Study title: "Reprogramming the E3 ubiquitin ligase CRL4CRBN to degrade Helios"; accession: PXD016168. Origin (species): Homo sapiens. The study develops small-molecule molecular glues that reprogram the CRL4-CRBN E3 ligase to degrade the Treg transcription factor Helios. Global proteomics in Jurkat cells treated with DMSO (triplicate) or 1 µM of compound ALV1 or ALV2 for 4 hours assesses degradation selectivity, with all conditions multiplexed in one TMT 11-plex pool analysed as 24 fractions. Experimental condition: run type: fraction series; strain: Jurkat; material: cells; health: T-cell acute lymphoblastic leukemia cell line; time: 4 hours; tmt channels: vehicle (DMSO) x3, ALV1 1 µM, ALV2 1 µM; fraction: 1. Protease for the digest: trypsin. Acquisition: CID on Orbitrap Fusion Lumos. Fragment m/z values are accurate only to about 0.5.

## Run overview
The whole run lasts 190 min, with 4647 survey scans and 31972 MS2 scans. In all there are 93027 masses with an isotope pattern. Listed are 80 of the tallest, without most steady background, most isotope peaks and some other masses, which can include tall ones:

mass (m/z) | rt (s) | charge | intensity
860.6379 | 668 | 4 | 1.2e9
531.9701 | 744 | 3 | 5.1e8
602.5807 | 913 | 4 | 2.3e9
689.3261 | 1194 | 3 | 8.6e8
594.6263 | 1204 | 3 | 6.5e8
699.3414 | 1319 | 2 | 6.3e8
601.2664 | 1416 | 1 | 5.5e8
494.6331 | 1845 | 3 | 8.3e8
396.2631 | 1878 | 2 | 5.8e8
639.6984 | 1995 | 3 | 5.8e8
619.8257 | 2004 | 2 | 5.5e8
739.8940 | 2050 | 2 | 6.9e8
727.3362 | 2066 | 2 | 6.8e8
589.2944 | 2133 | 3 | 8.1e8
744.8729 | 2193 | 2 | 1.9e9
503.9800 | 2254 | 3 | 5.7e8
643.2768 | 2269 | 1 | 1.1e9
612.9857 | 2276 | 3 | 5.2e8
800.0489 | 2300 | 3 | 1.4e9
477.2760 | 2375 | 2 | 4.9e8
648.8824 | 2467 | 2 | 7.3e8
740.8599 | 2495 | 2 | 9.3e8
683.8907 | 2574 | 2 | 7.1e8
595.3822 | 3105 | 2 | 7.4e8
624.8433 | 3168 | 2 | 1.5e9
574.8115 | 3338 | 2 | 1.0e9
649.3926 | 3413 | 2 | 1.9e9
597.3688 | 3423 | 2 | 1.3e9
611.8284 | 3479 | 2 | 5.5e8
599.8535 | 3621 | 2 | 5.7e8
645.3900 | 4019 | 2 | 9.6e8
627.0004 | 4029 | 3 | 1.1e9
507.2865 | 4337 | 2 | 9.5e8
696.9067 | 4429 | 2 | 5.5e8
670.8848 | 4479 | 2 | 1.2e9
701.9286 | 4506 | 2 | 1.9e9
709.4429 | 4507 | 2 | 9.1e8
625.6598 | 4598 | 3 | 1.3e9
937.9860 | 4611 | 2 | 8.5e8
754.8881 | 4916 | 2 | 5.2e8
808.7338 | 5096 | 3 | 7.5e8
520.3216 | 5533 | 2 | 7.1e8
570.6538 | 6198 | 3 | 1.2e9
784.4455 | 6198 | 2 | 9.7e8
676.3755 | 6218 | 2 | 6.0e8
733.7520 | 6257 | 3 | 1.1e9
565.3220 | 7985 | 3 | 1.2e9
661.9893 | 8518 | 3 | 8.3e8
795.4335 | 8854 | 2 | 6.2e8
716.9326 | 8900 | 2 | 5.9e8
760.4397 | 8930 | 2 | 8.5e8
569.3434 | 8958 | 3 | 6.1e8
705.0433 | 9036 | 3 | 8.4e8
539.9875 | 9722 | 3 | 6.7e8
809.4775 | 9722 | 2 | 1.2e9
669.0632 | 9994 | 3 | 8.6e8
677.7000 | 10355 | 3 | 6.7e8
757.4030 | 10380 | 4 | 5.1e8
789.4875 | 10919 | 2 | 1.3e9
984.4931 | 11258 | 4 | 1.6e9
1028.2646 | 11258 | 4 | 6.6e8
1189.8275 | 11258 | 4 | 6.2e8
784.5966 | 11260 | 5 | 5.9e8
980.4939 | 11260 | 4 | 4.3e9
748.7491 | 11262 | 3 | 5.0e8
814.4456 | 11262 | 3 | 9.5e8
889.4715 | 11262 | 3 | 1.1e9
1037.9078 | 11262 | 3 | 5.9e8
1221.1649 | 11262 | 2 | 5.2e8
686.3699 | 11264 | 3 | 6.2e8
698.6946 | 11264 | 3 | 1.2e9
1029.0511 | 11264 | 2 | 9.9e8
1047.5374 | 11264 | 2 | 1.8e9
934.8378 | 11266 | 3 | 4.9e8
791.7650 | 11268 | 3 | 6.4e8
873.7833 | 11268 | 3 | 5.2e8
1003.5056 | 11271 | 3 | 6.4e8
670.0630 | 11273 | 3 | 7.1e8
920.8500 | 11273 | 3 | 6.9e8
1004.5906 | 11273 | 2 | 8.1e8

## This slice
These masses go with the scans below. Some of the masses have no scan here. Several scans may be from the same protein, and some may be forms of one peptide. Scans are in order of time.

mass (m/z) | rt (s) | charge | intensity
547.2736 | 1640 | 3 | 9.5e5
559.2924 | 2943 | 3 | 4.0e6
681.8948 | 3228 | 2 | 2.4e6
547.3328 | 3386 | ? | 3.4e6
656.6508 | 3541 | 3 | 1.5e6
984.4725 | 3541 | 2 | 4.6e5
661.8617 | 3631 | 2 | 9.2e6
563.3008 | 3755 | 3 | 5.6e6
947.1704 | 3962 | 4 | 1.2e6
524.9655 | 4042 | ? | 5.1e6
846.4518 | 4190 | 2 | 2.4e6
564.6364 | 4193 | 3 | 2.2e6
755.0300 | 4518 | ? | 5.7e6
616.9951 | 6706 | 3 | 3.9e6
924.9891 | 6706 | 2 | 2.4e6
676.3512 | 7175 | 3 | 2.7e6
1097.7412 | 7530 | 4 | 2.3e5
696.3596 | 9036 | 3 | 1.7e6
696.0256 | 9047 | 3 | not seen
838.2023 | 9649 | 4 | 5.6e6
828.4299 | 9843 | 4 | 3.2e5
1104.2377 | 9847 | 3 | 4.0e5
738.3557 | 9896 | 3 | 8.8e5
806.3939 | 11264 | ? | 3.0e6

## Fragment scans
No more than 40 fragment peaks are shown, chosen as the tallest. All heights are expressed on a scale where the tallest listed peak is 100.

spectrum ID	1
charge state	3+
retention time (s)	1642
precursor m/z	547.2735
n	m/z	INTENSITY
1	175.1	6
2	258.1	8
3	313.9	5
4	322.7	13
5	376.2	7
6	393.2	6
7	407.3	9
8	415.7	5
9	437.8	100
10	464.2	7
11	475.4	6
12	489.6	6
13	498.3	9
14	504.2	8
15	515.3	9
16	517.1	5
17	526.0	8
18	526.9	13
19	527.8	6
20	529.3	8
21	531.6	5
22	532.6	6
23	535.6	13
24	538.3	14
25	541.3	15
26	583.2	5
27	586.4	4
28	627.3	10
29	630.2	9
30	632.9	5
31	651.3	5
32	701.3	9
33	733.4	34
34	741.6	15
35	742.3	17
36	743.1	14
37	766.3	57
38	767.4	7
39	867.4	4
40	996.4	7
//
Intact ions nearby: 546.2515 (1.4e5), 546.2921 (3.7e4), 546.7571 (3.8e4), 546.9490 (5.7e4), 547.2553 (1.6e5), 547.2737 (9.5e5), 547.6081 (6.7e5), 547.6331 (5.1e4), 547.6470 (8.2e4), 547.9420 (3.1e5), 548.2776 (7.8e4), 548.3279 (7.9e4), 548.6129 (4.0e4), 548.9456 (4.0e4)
Peak assignments:
y1	175.1
y4	515.3
y4²⁺	258.1
y5²⁺	322.7
y7²⁺	437.8
b2	504.2
b3	651.3
b4	766.3
b5	867.4
b6	996.4
b10²⁺	733.4
y4-NH3	498.3
y5-NH3	627.3
b6-H2O²⁺	489.6
precursor-H2O³⁺	541.3
b4 13C	767.4
Proposed sequence: [TMT6plex]-C[Carbamidomethyl]NFDTEEALRR
ID confidence: 0.99
Protein: Mesoderm induction early response protein 1 (MIER1, Q8N108)

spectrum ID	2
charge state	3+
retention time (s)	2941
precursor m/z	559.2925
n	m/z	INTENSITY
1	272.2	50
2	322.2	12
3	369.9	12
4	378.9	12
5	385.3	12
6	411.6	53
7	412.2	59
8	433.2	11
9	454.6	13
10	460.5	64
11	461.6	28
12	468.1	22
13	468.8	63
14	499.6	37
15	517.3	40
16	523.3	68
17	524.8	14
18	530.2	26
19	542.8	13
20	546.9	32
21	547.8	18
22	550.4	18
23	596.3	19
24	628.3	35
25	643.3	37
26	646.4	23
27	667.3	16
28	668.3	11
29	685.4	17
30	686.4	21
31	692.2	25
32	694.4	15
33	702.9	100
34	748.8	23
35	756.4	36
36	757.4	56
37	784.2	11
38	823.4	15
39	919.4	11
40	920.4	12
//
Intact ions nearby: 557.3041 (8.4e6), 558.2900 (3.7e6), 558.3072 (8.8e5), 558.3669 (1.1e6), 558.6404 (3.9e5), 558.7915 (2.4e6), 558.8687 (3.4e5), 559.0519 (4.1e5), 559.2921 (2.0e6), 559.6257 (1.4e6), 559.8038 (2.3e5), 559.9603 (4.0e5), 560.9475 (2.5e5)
Peak assignments:
y2	272.2
y3	385.3
y5	628.3
y6	756.4
y6²⁺	378.9
y7	919.4
y8²⁺	517.3
b3	530.2
b4	643.3
b5	757.4
b6	920.4
b7²⁺	524.8
b9²⁺	646.4
b10²⁺	702.9
y7²⁺ or b6²⁺	460.5
Proposed sequence: [TMT6plex]-ANDINYQDQIPR
ID confidence: 0.99
Protein: Protein fem-1 homolog B (FEM1B, Q9UK73)

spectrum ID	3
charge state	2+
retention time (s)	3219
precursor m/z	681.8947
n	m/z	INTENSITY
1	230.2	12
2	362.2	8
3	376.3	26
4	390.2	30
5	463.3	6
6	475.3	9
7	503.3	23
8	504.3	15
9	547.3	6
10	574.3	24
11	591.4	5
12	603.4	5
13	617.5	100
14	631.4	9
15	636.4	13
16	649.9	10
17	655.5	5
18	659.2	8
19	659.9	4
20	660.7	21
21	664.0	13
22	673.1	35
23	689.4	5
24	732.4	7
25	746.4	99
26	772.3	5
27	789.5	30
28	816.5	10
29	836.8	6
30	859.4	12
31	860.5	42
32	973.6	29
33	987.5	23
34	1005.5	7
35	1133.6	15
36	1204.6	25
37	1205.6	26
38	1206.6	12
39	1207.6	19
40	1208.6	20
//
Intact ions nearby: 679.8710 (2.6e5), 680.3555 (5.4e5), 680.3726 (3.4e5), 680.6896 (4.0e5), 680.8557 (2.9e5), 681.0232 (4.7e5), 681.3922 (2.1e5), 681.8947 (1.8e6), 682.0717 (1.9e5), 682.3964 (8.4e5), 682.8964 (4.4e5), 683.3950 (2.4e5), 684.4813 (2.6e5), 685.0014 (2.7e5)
Peak assignments:
y1	376.3
y2	504.3
y3	617.5
y4	732.4
y5	789.5
y6	860.5
y7	973.6
b1	390.2
b2	503.3
b3	574.3
b4	631.4
b5	746.4
b6	859.4
b7	987.5
a1	362.2
a2	475.3
a4	603.4
precursor-H2O²⁺	673.1
Proposed sequence: [TMT6plex]-C[Carbamidomethyl]IAGDLQK[TMT6plex]
ID confidence: 0.99
Protein: Pericentrin (PCNT, O95613)

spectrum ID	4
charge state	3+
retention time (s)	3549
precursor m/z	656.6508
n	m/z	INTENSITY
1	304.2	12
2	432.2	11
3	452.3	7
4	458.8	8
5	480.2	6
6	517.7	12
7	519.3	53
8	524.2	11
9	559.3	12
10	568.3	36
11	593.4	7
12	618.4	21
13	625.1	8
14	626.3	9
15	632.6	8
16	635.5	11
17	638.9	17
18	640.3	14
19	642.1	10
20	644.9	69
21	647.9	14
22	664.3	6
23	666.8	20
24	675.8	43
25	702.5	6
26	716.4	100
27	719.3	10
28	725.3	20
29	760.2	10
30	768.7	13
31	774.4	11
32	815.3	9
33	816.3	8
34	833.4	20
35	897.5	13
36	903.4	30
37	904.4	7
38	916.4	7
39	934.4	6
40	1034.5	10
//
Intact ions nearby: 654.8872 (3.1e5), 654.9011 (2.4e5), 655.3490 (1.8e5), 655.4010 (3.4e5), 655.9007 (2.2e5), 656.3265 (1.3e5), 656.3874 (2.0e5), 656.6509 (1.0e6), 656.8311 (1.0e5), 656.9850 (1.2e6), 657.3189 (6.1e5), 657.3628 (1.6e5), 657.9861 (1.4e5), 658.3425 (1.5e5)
Peak assignments:
y2	304.2
y3	432.2
y4	519.3
y5	618.4
y6	719.3
y7	833.4
y8	934.4
b5	774.4
b6	903.4
b6²⁺	452.3
b7	1034.5
b7²⁺	517.7
b10²⁺	675.8
b11²⁺	725.3
b12²⁺	768.7
b14²⁺	897.5
y6-NH3	702.5
y8-H2O	916.4
y8-H2O²⁺	458.8
b4-NH3	626.3
b8-H2O²⁺	559.3
b10-H2O²⁺	666.8
b11-H2O²⁺	716.4
b8²⁺ or b3-H2O	568.3
b6 13C	904.4
Proposed sequence: [TMT6plex]-IENGMEMTNTVSQER
ID confidence: 0.99
Protein: AT-rich interactive domain-containing protein 4A (ARID4A, P29374)

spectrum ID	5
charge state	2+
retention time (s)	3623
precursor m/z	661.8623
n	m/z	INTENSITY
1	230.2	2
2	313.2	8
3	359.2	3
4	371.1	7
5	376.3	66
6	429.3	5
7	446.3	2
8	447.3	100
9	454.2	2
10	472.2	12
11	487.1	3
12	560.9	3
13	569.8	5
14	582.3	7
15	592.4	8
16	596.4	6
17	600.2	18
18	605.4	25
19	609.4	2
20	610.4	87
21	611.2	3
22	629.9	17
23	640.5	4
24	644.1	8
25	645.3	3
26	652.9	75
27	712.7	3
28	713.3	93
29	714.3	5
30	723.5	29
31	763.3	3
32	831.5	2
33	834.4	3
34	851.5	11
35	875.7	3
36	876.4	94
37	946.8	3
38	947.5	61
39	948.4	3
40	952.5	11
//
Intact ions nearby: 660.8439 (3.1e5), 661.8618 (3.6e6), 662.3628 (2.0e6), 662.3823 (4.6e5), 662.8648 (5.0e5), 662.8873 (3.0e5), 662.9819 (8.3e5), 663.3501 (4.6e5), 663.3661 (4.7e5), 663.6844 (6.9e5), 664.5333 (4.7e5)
Peak assignments:
y1	376.3
y2	447.3
y3	610.4
y4	723.5
y5	851.5
y6	952.5
y8²⁺	569.8
y9²⁺	605.4
b4	371.1
b5	472.2
b6	600.2
b7	713.3
b8	876.4
b9	947.5
y1-NH3	359.2
y2-H2O	429.3
y3-H2O	592.4
y5-NH3	834.4
b5-H2O	454.2
b6-H2O	582.3
precursor-H2O²⁺	652.9
y3 13C	611.2
b7 13C	714.3
b9 13C	948.4
Proposed sequence: [Acetyl]-AAGETQLYAK[TMT6plex]
ID confidence: 0.99
Protein: Ubiquitin-associated and SH3 domain-containing protein A (UBASH3A, P57075)

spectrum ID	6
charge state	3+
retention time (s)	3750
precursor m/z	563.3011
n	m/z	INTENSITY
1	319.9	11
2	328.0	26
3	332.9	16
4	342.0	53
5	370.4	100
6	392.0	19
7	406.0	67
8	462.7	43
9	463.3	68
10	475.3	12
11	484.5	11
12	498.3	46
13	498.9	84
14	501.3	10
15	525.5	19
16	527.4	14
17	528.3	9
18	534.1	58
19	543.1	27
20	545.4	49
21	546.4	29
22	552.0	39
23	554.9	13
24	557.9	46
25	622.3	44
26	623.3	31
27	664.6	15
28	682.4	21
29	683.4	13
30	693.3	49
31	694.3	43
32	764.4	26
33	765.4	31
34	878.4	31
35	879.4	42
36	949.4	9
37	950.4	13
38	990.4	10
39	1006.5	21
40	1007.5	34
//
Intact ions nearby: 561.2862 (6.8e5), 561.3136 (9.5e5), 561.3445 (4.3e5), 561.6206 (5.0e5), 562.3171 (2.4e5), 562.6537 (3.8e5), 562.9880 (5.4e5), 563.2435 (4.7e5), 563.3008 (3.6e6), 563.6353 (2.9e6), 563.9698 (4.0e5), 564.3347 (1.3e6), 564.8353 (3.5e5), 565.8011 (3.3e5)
Peak assignments:
y3	475.3
y4	622.3
y5	693.3
y6	764.4
y7	878.4
y8	949.4
y9	1006.5
b3	545.4
b4	682.4
b4²⁺	342.0
b5²⁺	370.4
b6²⁺	406.0
b7²⁺	462.7
b8²⁺	498.3
b9²⁺	534.1
b11²⁺	664.6
b3-H2O	527.4
Proposed sequence: [TMT6plex]-TLTHGANAAFNWR
ID confidence: 0.99
Protein: Ubiquitin-associated and SH3 domain-containing protein A (UBASH3A, P57075)

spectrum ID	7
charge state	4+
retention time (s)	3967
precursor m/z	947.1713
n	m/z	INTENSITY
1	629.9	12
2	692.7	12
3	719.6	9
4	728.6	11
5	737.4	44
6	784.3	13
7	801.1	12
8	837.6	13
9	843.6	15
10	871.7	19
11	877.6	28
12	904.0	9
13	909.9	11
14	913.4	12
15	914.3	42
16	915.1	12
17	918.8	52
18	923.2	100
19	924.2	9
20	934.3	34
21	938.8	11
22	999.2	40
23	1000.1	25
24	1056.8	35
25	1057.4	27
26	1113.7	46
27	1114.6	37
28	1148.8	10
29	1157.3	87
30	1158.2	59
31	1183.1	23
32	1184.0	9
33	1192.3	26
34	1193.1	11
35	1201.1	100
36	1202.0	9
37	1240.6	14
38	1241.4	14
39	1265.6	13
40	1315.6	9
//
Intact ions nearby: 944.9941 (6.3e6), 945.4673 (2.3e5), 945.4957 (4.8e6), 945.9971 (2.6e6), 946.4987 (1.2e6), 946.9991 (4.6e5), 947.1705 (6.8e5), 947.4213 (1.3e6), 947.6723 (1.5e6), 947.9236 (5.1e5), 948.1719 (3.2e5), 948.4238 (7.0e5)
Peak assignments:
y12²⁺	692.7
y18²⁺	999.2
y19²⁺	1056.8
y20²⁺	1113.7
y22³⁺	801.1
y23³⁺	843.6
y24²⁺	1315.6
b5	784.3
b6	913.4
b9-NH3	1241.4
b8 or y21²⁺	1157.3
Proposed sequence: [TMT6plex]-DS[Phospho]SGQEDETQSSNDDPSQSVASQDAQEIIRPR
ID confidence: 0.40
Competing matches: [TMT6plex]-DSS[Phospho]GQEDETQSSNDDPSQSVASQDAQEIIRPR (0.40); anything else (0.20)
Protein: Mesoderm induction early response protein 1 (MIER1, Q8N108), if the peptide is right

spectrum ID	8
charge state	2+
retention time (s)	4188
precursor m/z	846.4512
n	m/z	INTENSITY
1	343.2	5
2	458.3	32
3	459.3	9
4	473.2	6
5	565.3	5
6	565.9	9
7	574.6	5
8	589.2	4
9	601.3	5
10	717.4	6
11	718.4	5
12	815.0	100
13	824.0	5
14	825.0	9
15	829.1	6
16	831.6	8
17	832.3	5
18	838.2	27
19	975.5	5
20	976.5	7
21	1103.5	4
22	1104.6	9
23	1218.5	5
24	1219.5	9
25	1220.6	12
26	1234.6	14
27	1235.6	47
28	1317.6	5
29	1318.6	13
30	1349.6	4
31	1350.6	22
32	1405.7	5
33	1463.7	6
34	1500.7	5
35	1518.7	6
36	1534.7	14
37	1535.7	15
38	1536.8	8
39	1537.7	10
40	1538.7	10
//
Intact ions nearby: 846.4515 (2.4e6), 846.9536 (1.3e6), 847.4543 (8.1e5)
Peak assignments:
y9	975.5
y10	1103.5
y11	1234.6
y12	1349.6
b1	343.2
b2	458.3
b3	589.2
b4	717.4
b5	831.6
b9	1218.5
b10	1317.6
b12-NH3	1500.7
b2 13C	459.3
Proposed sequence: [TMT6plex]-LDMQNSQTAVSLR
ID confidence: 0.99
Protein: Pericentrin (PCNT, O95613)

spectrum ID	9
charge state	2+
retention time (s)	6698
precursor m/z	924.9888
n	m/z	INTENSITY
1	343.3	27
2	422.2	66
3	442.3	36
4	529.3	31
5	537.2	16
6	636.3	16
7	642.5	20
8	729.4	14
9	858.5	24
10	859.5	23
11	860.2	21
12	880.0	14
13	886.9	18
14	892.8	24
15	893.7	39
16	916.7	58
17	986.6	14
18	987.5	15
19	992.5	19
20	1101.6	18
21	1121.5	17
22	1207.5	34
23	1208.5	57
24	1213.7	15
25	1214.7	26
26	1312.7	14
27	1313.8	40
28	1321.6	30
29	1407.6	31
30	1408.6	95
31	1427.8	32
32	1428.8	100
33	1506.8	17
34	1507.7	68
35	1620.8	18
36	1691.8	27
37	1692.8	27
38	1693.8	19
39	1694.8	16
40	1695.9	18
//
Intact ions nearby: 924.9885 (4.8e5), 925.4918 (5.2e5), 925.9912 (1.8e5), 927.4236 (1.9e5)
Peak assignments:
y3	422.2
y4	537.2
y5	636.3
y10	1207.5
y12	1407.6
y13	1506.8
b1	343.3
b2	442.3
b3	529.3
b4	642.5
b5	729.4
b6	858.5
b7	986.6
b9	1213.7
b10	1312.7
b11	1427.8
Proposed sequence: [TMT6plex]-LVSLSEQNLVDC[Carbamidomethyl]SR
ID confidence: 0.99
Protein: Cathepsin L2 (CTSV, O60911)

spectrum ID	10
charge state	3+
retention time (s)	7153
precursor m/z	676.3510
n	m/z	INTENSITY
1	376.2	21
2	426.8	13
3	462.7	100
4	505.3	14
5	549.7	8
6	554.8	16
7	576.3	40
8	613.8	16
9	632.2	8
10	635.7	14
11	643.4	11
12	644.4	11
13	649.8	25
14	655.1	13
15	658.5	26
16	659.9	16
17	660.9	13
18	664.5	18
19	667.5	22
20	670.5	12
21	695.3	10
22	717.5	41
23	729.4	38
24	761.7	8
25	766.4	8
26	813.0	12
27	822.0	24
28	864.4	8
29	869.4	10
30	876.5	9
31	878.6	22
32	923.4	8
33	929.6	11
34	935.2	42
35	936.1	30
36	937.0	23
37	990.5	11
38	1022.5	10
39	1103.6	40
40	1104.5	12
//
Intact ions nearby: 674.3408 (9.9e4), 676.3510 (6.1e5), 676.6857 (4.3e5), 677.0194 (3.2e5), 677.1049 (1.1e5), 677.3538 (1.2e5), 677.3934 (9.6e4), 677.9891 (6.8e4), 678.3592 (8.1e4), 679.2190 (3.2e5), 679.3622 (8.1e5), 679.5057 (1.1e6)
Peak assignments:
y5	632.2
y6	729.4
y7	876.5
y8	990.5
y9	1103.6
y11²⁺	658.5
b5²⁺	462.7
b7²⁺	576.3
b11²⁺	822.0
b12²⁺	878.6
b3-NH3	695.3
b11-H2O²⁺	813.0
b12-H2O²⁺	869.4
precursor-H2O³⁺	670.5
y9 13C	1104.5
Proposed sequence: [TMT6plex]-YYRPDLNFPC[Carbamidomethyl]SLPR
ID confidence: 0.99
Protein: Ubiquitin-associated and SH3 domain-containing protein A (UBASH3A, P57075)

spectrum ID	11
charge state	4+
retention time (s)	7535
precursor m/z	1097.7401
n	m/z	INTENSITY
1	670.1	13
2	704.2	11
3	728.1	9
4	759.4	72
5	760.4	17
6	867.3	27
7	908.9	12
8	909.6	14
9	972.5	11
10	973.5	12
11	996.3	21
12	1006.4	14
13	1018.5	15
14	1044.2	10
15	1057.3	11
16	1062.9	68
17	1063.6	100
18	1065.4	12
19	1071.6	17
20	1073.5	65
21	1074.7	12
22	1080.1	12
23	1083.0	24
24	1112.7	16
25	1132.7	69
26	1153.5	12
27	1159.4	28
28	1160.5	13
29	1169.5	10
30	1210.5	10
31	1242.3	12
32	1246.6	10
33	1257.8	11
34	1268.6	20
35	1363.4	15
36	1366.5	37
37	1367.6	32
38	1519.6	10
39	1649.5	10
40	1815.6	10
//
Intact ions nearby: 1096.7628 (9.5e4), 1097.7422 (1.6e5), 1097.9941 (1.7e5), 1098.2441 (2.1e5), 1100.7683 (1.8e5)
Peak assignments:
y7	759.4
y9	972.5
y10	1071.6
y20²⁺	1062.9
y21²⁺	1112.7
b4	704.2
b5	867.3
b6	996.3
b7	1159.4
b8	1246.6
b11	1519.6
b15²⁺	1018.5
b16²⁺	1083.0
b17²⁺	1132.7
b30²⁺	1815.6
y7 13C	760.4
b7 13C	1160.5
Proposed sequence: [TMT6plex]-DETEYEYSGSEEEEEEVPEQEGEPSSIVNVPGESTLR
ID confidence: 0.90
Protein: Mitogen-activated protein kinase kinase kinase kinase 4 (MAP4K4, O95819)

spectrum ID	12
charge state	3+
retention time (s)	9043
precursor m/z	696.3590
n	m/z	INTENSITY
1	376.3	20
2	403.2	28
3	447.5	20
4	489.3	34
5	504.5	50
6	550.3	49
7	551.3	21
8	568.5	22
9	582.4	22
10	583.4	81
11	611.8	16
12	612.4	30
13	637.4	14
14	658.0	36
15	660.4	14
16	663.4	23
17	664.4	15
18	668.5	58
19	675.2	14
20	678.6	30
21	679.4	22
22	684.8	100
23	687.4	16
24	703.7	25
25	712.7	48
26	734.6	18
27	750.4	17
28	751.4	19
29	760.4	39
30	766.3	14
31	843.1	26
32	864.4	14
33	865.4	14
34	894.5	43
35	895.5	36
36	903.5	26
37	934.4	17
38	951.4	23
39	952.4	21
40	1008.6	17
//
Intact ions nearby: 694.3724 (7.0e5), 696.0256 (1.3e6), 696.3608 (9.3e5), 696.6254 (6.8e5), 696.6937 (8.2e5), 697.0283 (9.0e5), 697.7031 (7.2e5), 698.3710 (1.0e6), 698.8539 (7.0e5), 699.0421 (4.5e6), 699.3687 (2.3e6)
Peak assignments:
y3	403.2
y4	550.3
y5	663.4
y6	750.4
y7	864.4
y8	951.4
b3	637.4
b4	766.3
b5	894.5
b7²⁺	568.5
b8²⁺	611.8
b10²⁺	712.7
y8-NH3	934.4
y4 13C	551.3
Proposed sequence: [TMT6plex]-MLYEQLQSNSLFNNR isolated at M+1
ID confidence: 0.99
Protein: Putative ATP-dependent RNA helicase DHX57 (DHX57, Q6P158)

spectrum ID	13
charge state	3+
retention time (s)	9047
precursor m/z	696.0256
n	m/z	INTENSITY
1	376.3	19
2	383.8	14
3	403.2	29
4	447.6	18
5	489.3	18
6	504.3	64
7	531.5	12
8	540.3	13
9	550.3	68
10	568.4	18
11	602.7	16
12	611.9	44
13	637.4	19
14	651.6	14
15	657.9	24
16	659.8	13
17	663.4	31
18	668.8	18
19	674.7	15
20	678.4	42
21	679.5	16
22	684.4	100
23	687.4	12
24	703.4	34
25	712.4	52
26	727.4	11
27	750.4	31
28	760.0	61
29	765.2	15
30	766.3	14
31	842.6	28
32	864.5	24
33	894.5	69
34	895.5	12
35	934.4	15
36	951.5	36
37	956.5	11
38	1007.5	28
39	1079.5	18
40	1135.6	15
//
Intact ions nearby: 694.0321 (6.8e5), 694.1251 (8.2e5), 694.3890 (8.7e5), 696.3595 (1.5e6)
Peak assignments:
y3	403.2
y4	550.3
y5	663.4
y6	750.4
y7	864.5
y8	951.5
y9	1079.5
y9²⁺	540.3
b3	637.4
b5	894.5
b6	1007.5
b6²⁺	504.3
b7	1135.6
b7²⁺	568.4
b8²⁺	611.9
b9²⁺	668.8
b10²⁺	712.4
b12²⁺	842.6
b14²⁺	956.5
y9-H2O²⁺	531.5
b9-H2O²⁺	659.8
b10-H2O²⁺	703.4
b11-H2O²⁺	760.0
b5 13C	895.5
Proposed sequence: [TMT6plex]-MLYEQLQSNSLFNNR
ID confidence: 0.99
Protein: Putative ATP-dependent RNA helicase DHX57 (DHX57, Q6P158)

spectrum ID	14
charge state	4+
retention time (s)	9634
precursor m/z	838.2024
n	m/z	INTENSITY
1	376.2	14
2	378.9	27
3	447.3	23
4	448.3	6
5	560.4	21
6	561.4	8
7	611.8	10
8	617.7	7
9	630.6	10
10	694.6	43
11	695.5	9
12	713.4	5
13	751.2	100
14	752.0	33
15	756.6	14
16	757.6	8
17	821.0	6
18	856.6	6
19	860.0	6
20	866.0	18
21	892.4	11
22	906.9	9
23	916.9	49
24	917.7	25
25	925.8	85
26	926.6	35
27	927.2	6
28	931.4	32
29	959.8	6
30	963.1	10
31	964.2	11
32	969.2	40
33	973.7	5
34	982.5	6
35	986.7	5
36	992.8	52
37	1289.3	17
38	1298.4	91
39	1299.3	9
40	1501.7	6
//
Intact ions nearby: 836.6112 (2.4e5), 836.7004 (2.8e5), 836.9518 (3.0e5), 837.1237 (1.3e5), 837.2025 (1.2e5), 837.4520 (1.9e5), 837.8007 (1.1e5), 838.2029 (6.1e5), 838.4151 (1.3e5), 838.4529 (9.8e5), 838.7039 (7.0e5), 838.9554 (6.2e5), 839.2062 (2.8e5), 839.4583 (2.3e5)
Peak assignments:
y1	376.2
y2	447.3
y3	560.4
y5	756.6
y5²⁺	378.9
y15²⁺	925.8
y15³⁺	617.7
y16²⁺	982.5
b9²⁺	630.6
b10²⁺	694.6
b11²⁺	751.2
b14²⁺	906.9
y2 13C	448.3
y3 13C	561.4
y5 13C	757.6
Proposed sequence: [TMT6plex]-HFAESETLDQLPLTNPEHFGTPVIAK[TMT6plex]
ID confidence: 0.90
Protein: AT-rich interactive domain-containing protein 4A (ARID4A, P29374)

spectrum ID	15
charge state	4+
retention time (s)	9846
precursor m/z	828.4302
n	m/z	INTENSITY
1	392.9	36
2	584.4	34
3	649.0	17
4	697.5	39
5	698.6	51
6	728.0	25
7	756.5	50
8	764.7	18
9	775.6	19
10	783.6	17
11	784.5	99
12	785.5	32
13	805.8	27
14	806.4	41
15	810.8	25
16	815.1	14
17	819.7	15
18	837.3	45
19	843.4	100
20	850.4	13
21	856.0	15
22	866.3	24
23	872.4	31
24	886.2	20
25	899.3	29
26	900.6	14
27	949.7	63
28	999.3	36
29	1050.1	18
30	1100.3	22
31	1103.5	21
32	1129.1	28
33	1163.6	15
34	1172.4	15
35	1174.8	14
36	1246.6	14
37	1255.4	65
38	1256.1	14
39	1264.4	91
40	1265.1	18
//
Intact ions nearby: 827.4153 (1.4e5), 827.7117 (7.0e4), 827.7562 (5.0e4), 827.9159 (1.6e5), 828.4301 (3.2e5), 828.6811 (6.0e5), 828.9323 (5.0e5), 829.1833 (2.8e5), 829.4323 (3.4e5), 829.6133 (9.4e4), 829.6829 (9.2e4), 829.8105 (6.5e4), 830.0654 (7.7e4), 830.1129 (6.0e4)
Peak assignments:
y14²⁺	805.8
y16²⁺	899.3
y17²⁺	949.7
y18²⁺	999.3
y20²⁺	1100.3
y22²⁺	1172.4
y23³⁺	810.8
y24²⁺	1264.4
y24³⁺	843.4
y25³⁺	872.4
b3	584.4
b4	697.5
b5	784.5
b16²⁺	900.6
b21-H2O²⁺	1174.8
y12²⁺ or y20-H2O³⁺	728.0
y13²⁺ or a5	756.5
b5 13C	785.5
Proposed sequence: [TMT6plex]-LLQISPSSGTTVTSVVGFSC[Carbamidomethyl]DGM[Oxidation]RPEAIR
ID confidence: 0.90
Protein: Mitogen-activated protein kinase kinase kinase kinase 4 (MAP4K4, O95819)

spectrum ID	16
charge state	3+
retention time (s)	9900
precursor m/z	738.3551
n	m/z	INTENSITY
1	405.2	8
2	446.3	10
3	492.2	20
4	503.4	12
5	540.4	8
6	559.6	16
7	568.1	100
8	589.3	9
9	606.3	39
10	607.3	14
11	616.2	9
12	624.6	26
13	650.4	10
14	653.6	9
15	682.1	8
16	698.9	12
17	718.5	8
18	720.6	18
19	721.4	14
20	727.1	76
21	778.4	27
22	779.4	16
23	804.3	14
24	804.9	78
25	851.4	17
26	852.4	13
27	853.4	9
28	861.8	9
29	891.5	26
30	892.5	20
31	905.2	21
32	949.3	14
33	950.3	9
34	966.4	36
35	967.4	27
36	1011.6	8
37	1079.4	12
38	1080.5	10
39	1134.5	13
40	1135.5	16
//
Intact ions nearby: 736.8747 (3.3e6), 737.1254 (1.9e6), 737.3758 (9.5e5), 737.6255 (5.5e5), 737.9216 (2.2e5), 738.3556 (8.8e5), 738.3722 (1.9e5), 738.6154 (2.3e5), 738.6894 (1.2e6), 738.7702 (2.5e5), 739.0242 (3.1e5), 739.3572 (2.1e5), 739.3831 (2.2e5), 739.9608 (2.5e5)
Peak assignments:
y3	405.2
y4	492.2
y5	606.3
y7	851.4
y8	966.4
y9	1079.4
y9²⁺	540.4
y12²⁺	718.5
b3	650.4
b4	778.4
b5	891.5
b7	1134.5
b7²⁺	568.1
b8²⁺	624.6
b9²⁺	682.1
b12²⁺	861.8
b13²⁺	905.2
y8-NH3	949.3
b2 or b6²⁺	503.4
y5 13C	607.3
b4 13C	779.4
y8-NH3 13C	950.3
y8 13C	967.4
y9 13C	1080.5
Proposed sequence: [TMT6plex]-WSFQLNELDNMNSTER
ID confidence: 0.99
Protein: AT-rich interactive domain-containing protein 4A (ARID4A, P29374)

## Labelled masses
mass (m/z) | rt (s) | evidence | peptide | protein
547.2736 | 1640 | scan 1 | [TMT6plex]-C[Carbamidomethyl]NFDTEEALRR | MIER1
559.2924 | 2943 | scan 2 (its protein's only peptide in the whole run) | [TMT6plex]-ANDINYQDQIPR | FEM1B (rests on one peptide)
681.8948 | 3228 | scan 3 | [TMT6plex]-C[Carbamidomethyl]IAGDLQK[TMT6plex] | PCNT
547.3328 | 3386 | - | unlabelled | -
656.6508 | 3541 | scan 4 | [TMT6plex]-IENGMEMTNTVSQER | ARID4A
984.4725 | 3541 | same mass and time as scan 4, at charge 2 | [TMT6plex]-IENGMEMTNTVSQER | ARID4A
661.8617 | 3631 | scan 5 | [Acetyl]-AAGETQLYAK[TMT6plex] | UBASH3A
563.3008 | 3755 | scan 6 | [TMT6plex]-TLTHGANAAFNWR | UBASH3A
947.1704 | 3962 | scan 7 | [TMT6plex]-DS[Phospho]SGQEDETQSSNDDPSQSVASQDAQEIIRPR (only a guess) | MIER1, if the peptide is right
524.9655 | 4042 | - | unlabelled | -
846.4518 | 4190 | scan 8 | [TMT6plex]-LDMQNSQTAVSLR | PCNT
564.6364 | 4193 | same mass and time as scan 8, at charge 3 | [TMT6plex]-LDMQNSQTAVSLR | PCNT
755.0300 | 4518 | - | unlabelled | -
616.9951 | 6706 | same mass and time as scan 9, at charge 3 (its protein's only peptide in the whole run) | [TMT6plex]-LVSLSEQNLVDC[Carbamidomethyl]SR | CTSV (rests on one peptide)
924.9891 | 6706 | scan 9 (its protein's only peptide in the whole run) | [TMT6plex]-LVSLSEQNLVDC[Carbamidomethyl]SR | CTSV (rests on one peptide)
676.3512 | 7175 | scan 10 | [TMT6plex]-YYRPDLNFPC[Carbamidomethyl]SLPR | UBASH3A
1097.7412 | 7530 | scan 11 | [TMT6plex]-DETEYEYSGSEEEEEEVPEQEGEPSSIVNVPGESTLR | MAP4K4
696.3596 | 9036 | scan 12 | [TMT6plex]-MLYEQLQSNSLFNNR isolated at M+1 | DHX57
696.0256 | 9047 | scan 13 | [TMT6plex]-MLYEQLQSNSLFNNR | DHX57
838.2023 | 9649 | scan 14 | [TMT6plex]-HFAESETLDQLPLTNPEHFGTPVIAK[TMT6plex] | ARID4A
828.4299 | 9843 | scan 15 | [TMT6plex]-LLQISPSSGTTVTSVVGFSC[Carbamidomethyl]DGM[Oxidation]RPEAIR | MAP4K4
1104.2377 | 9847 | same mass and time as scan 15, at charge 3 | [TMT6plex]-LLQISPSSGTTVTSVVGFSC[Carbamidomethyl]DGM[Oxidation]RPEAIR | MAP4K4
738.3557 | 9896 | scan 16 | [TMT6plex]-WSFQLNELDNMNSTER | ARID4A
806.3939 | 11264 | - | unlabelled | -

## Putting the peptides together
- Scans 3 and 8: 2 peptides of Pericentrin (PCNT, O95613). These scans cover residues 1683-1695 and 2576-2583 of its 3336 residues.
- Scans 4, 14 and 16: 3 peptides of AT-rich interactive domain-containing protein 4A (ARID4A, P29374). These scans cover residues 113-138, 871-885 and 1170-1185 of its 1257 residues.
- Scans 5, 6 and 10: 3 peptides of Ubiquitin-associated and SH3 domain-containing protein A (UBASH3A, P57075). These scans cover residues 2-11, 426-439 and 643-655 of its 661 residues.
- Scans 11 and 15: 2 peptides of Mitogen-activated protein kinase kinase kinase kinase 4 (MAP4K4, O95819). These scans cover residues 317-353 and 864-892 of its 1239 residues.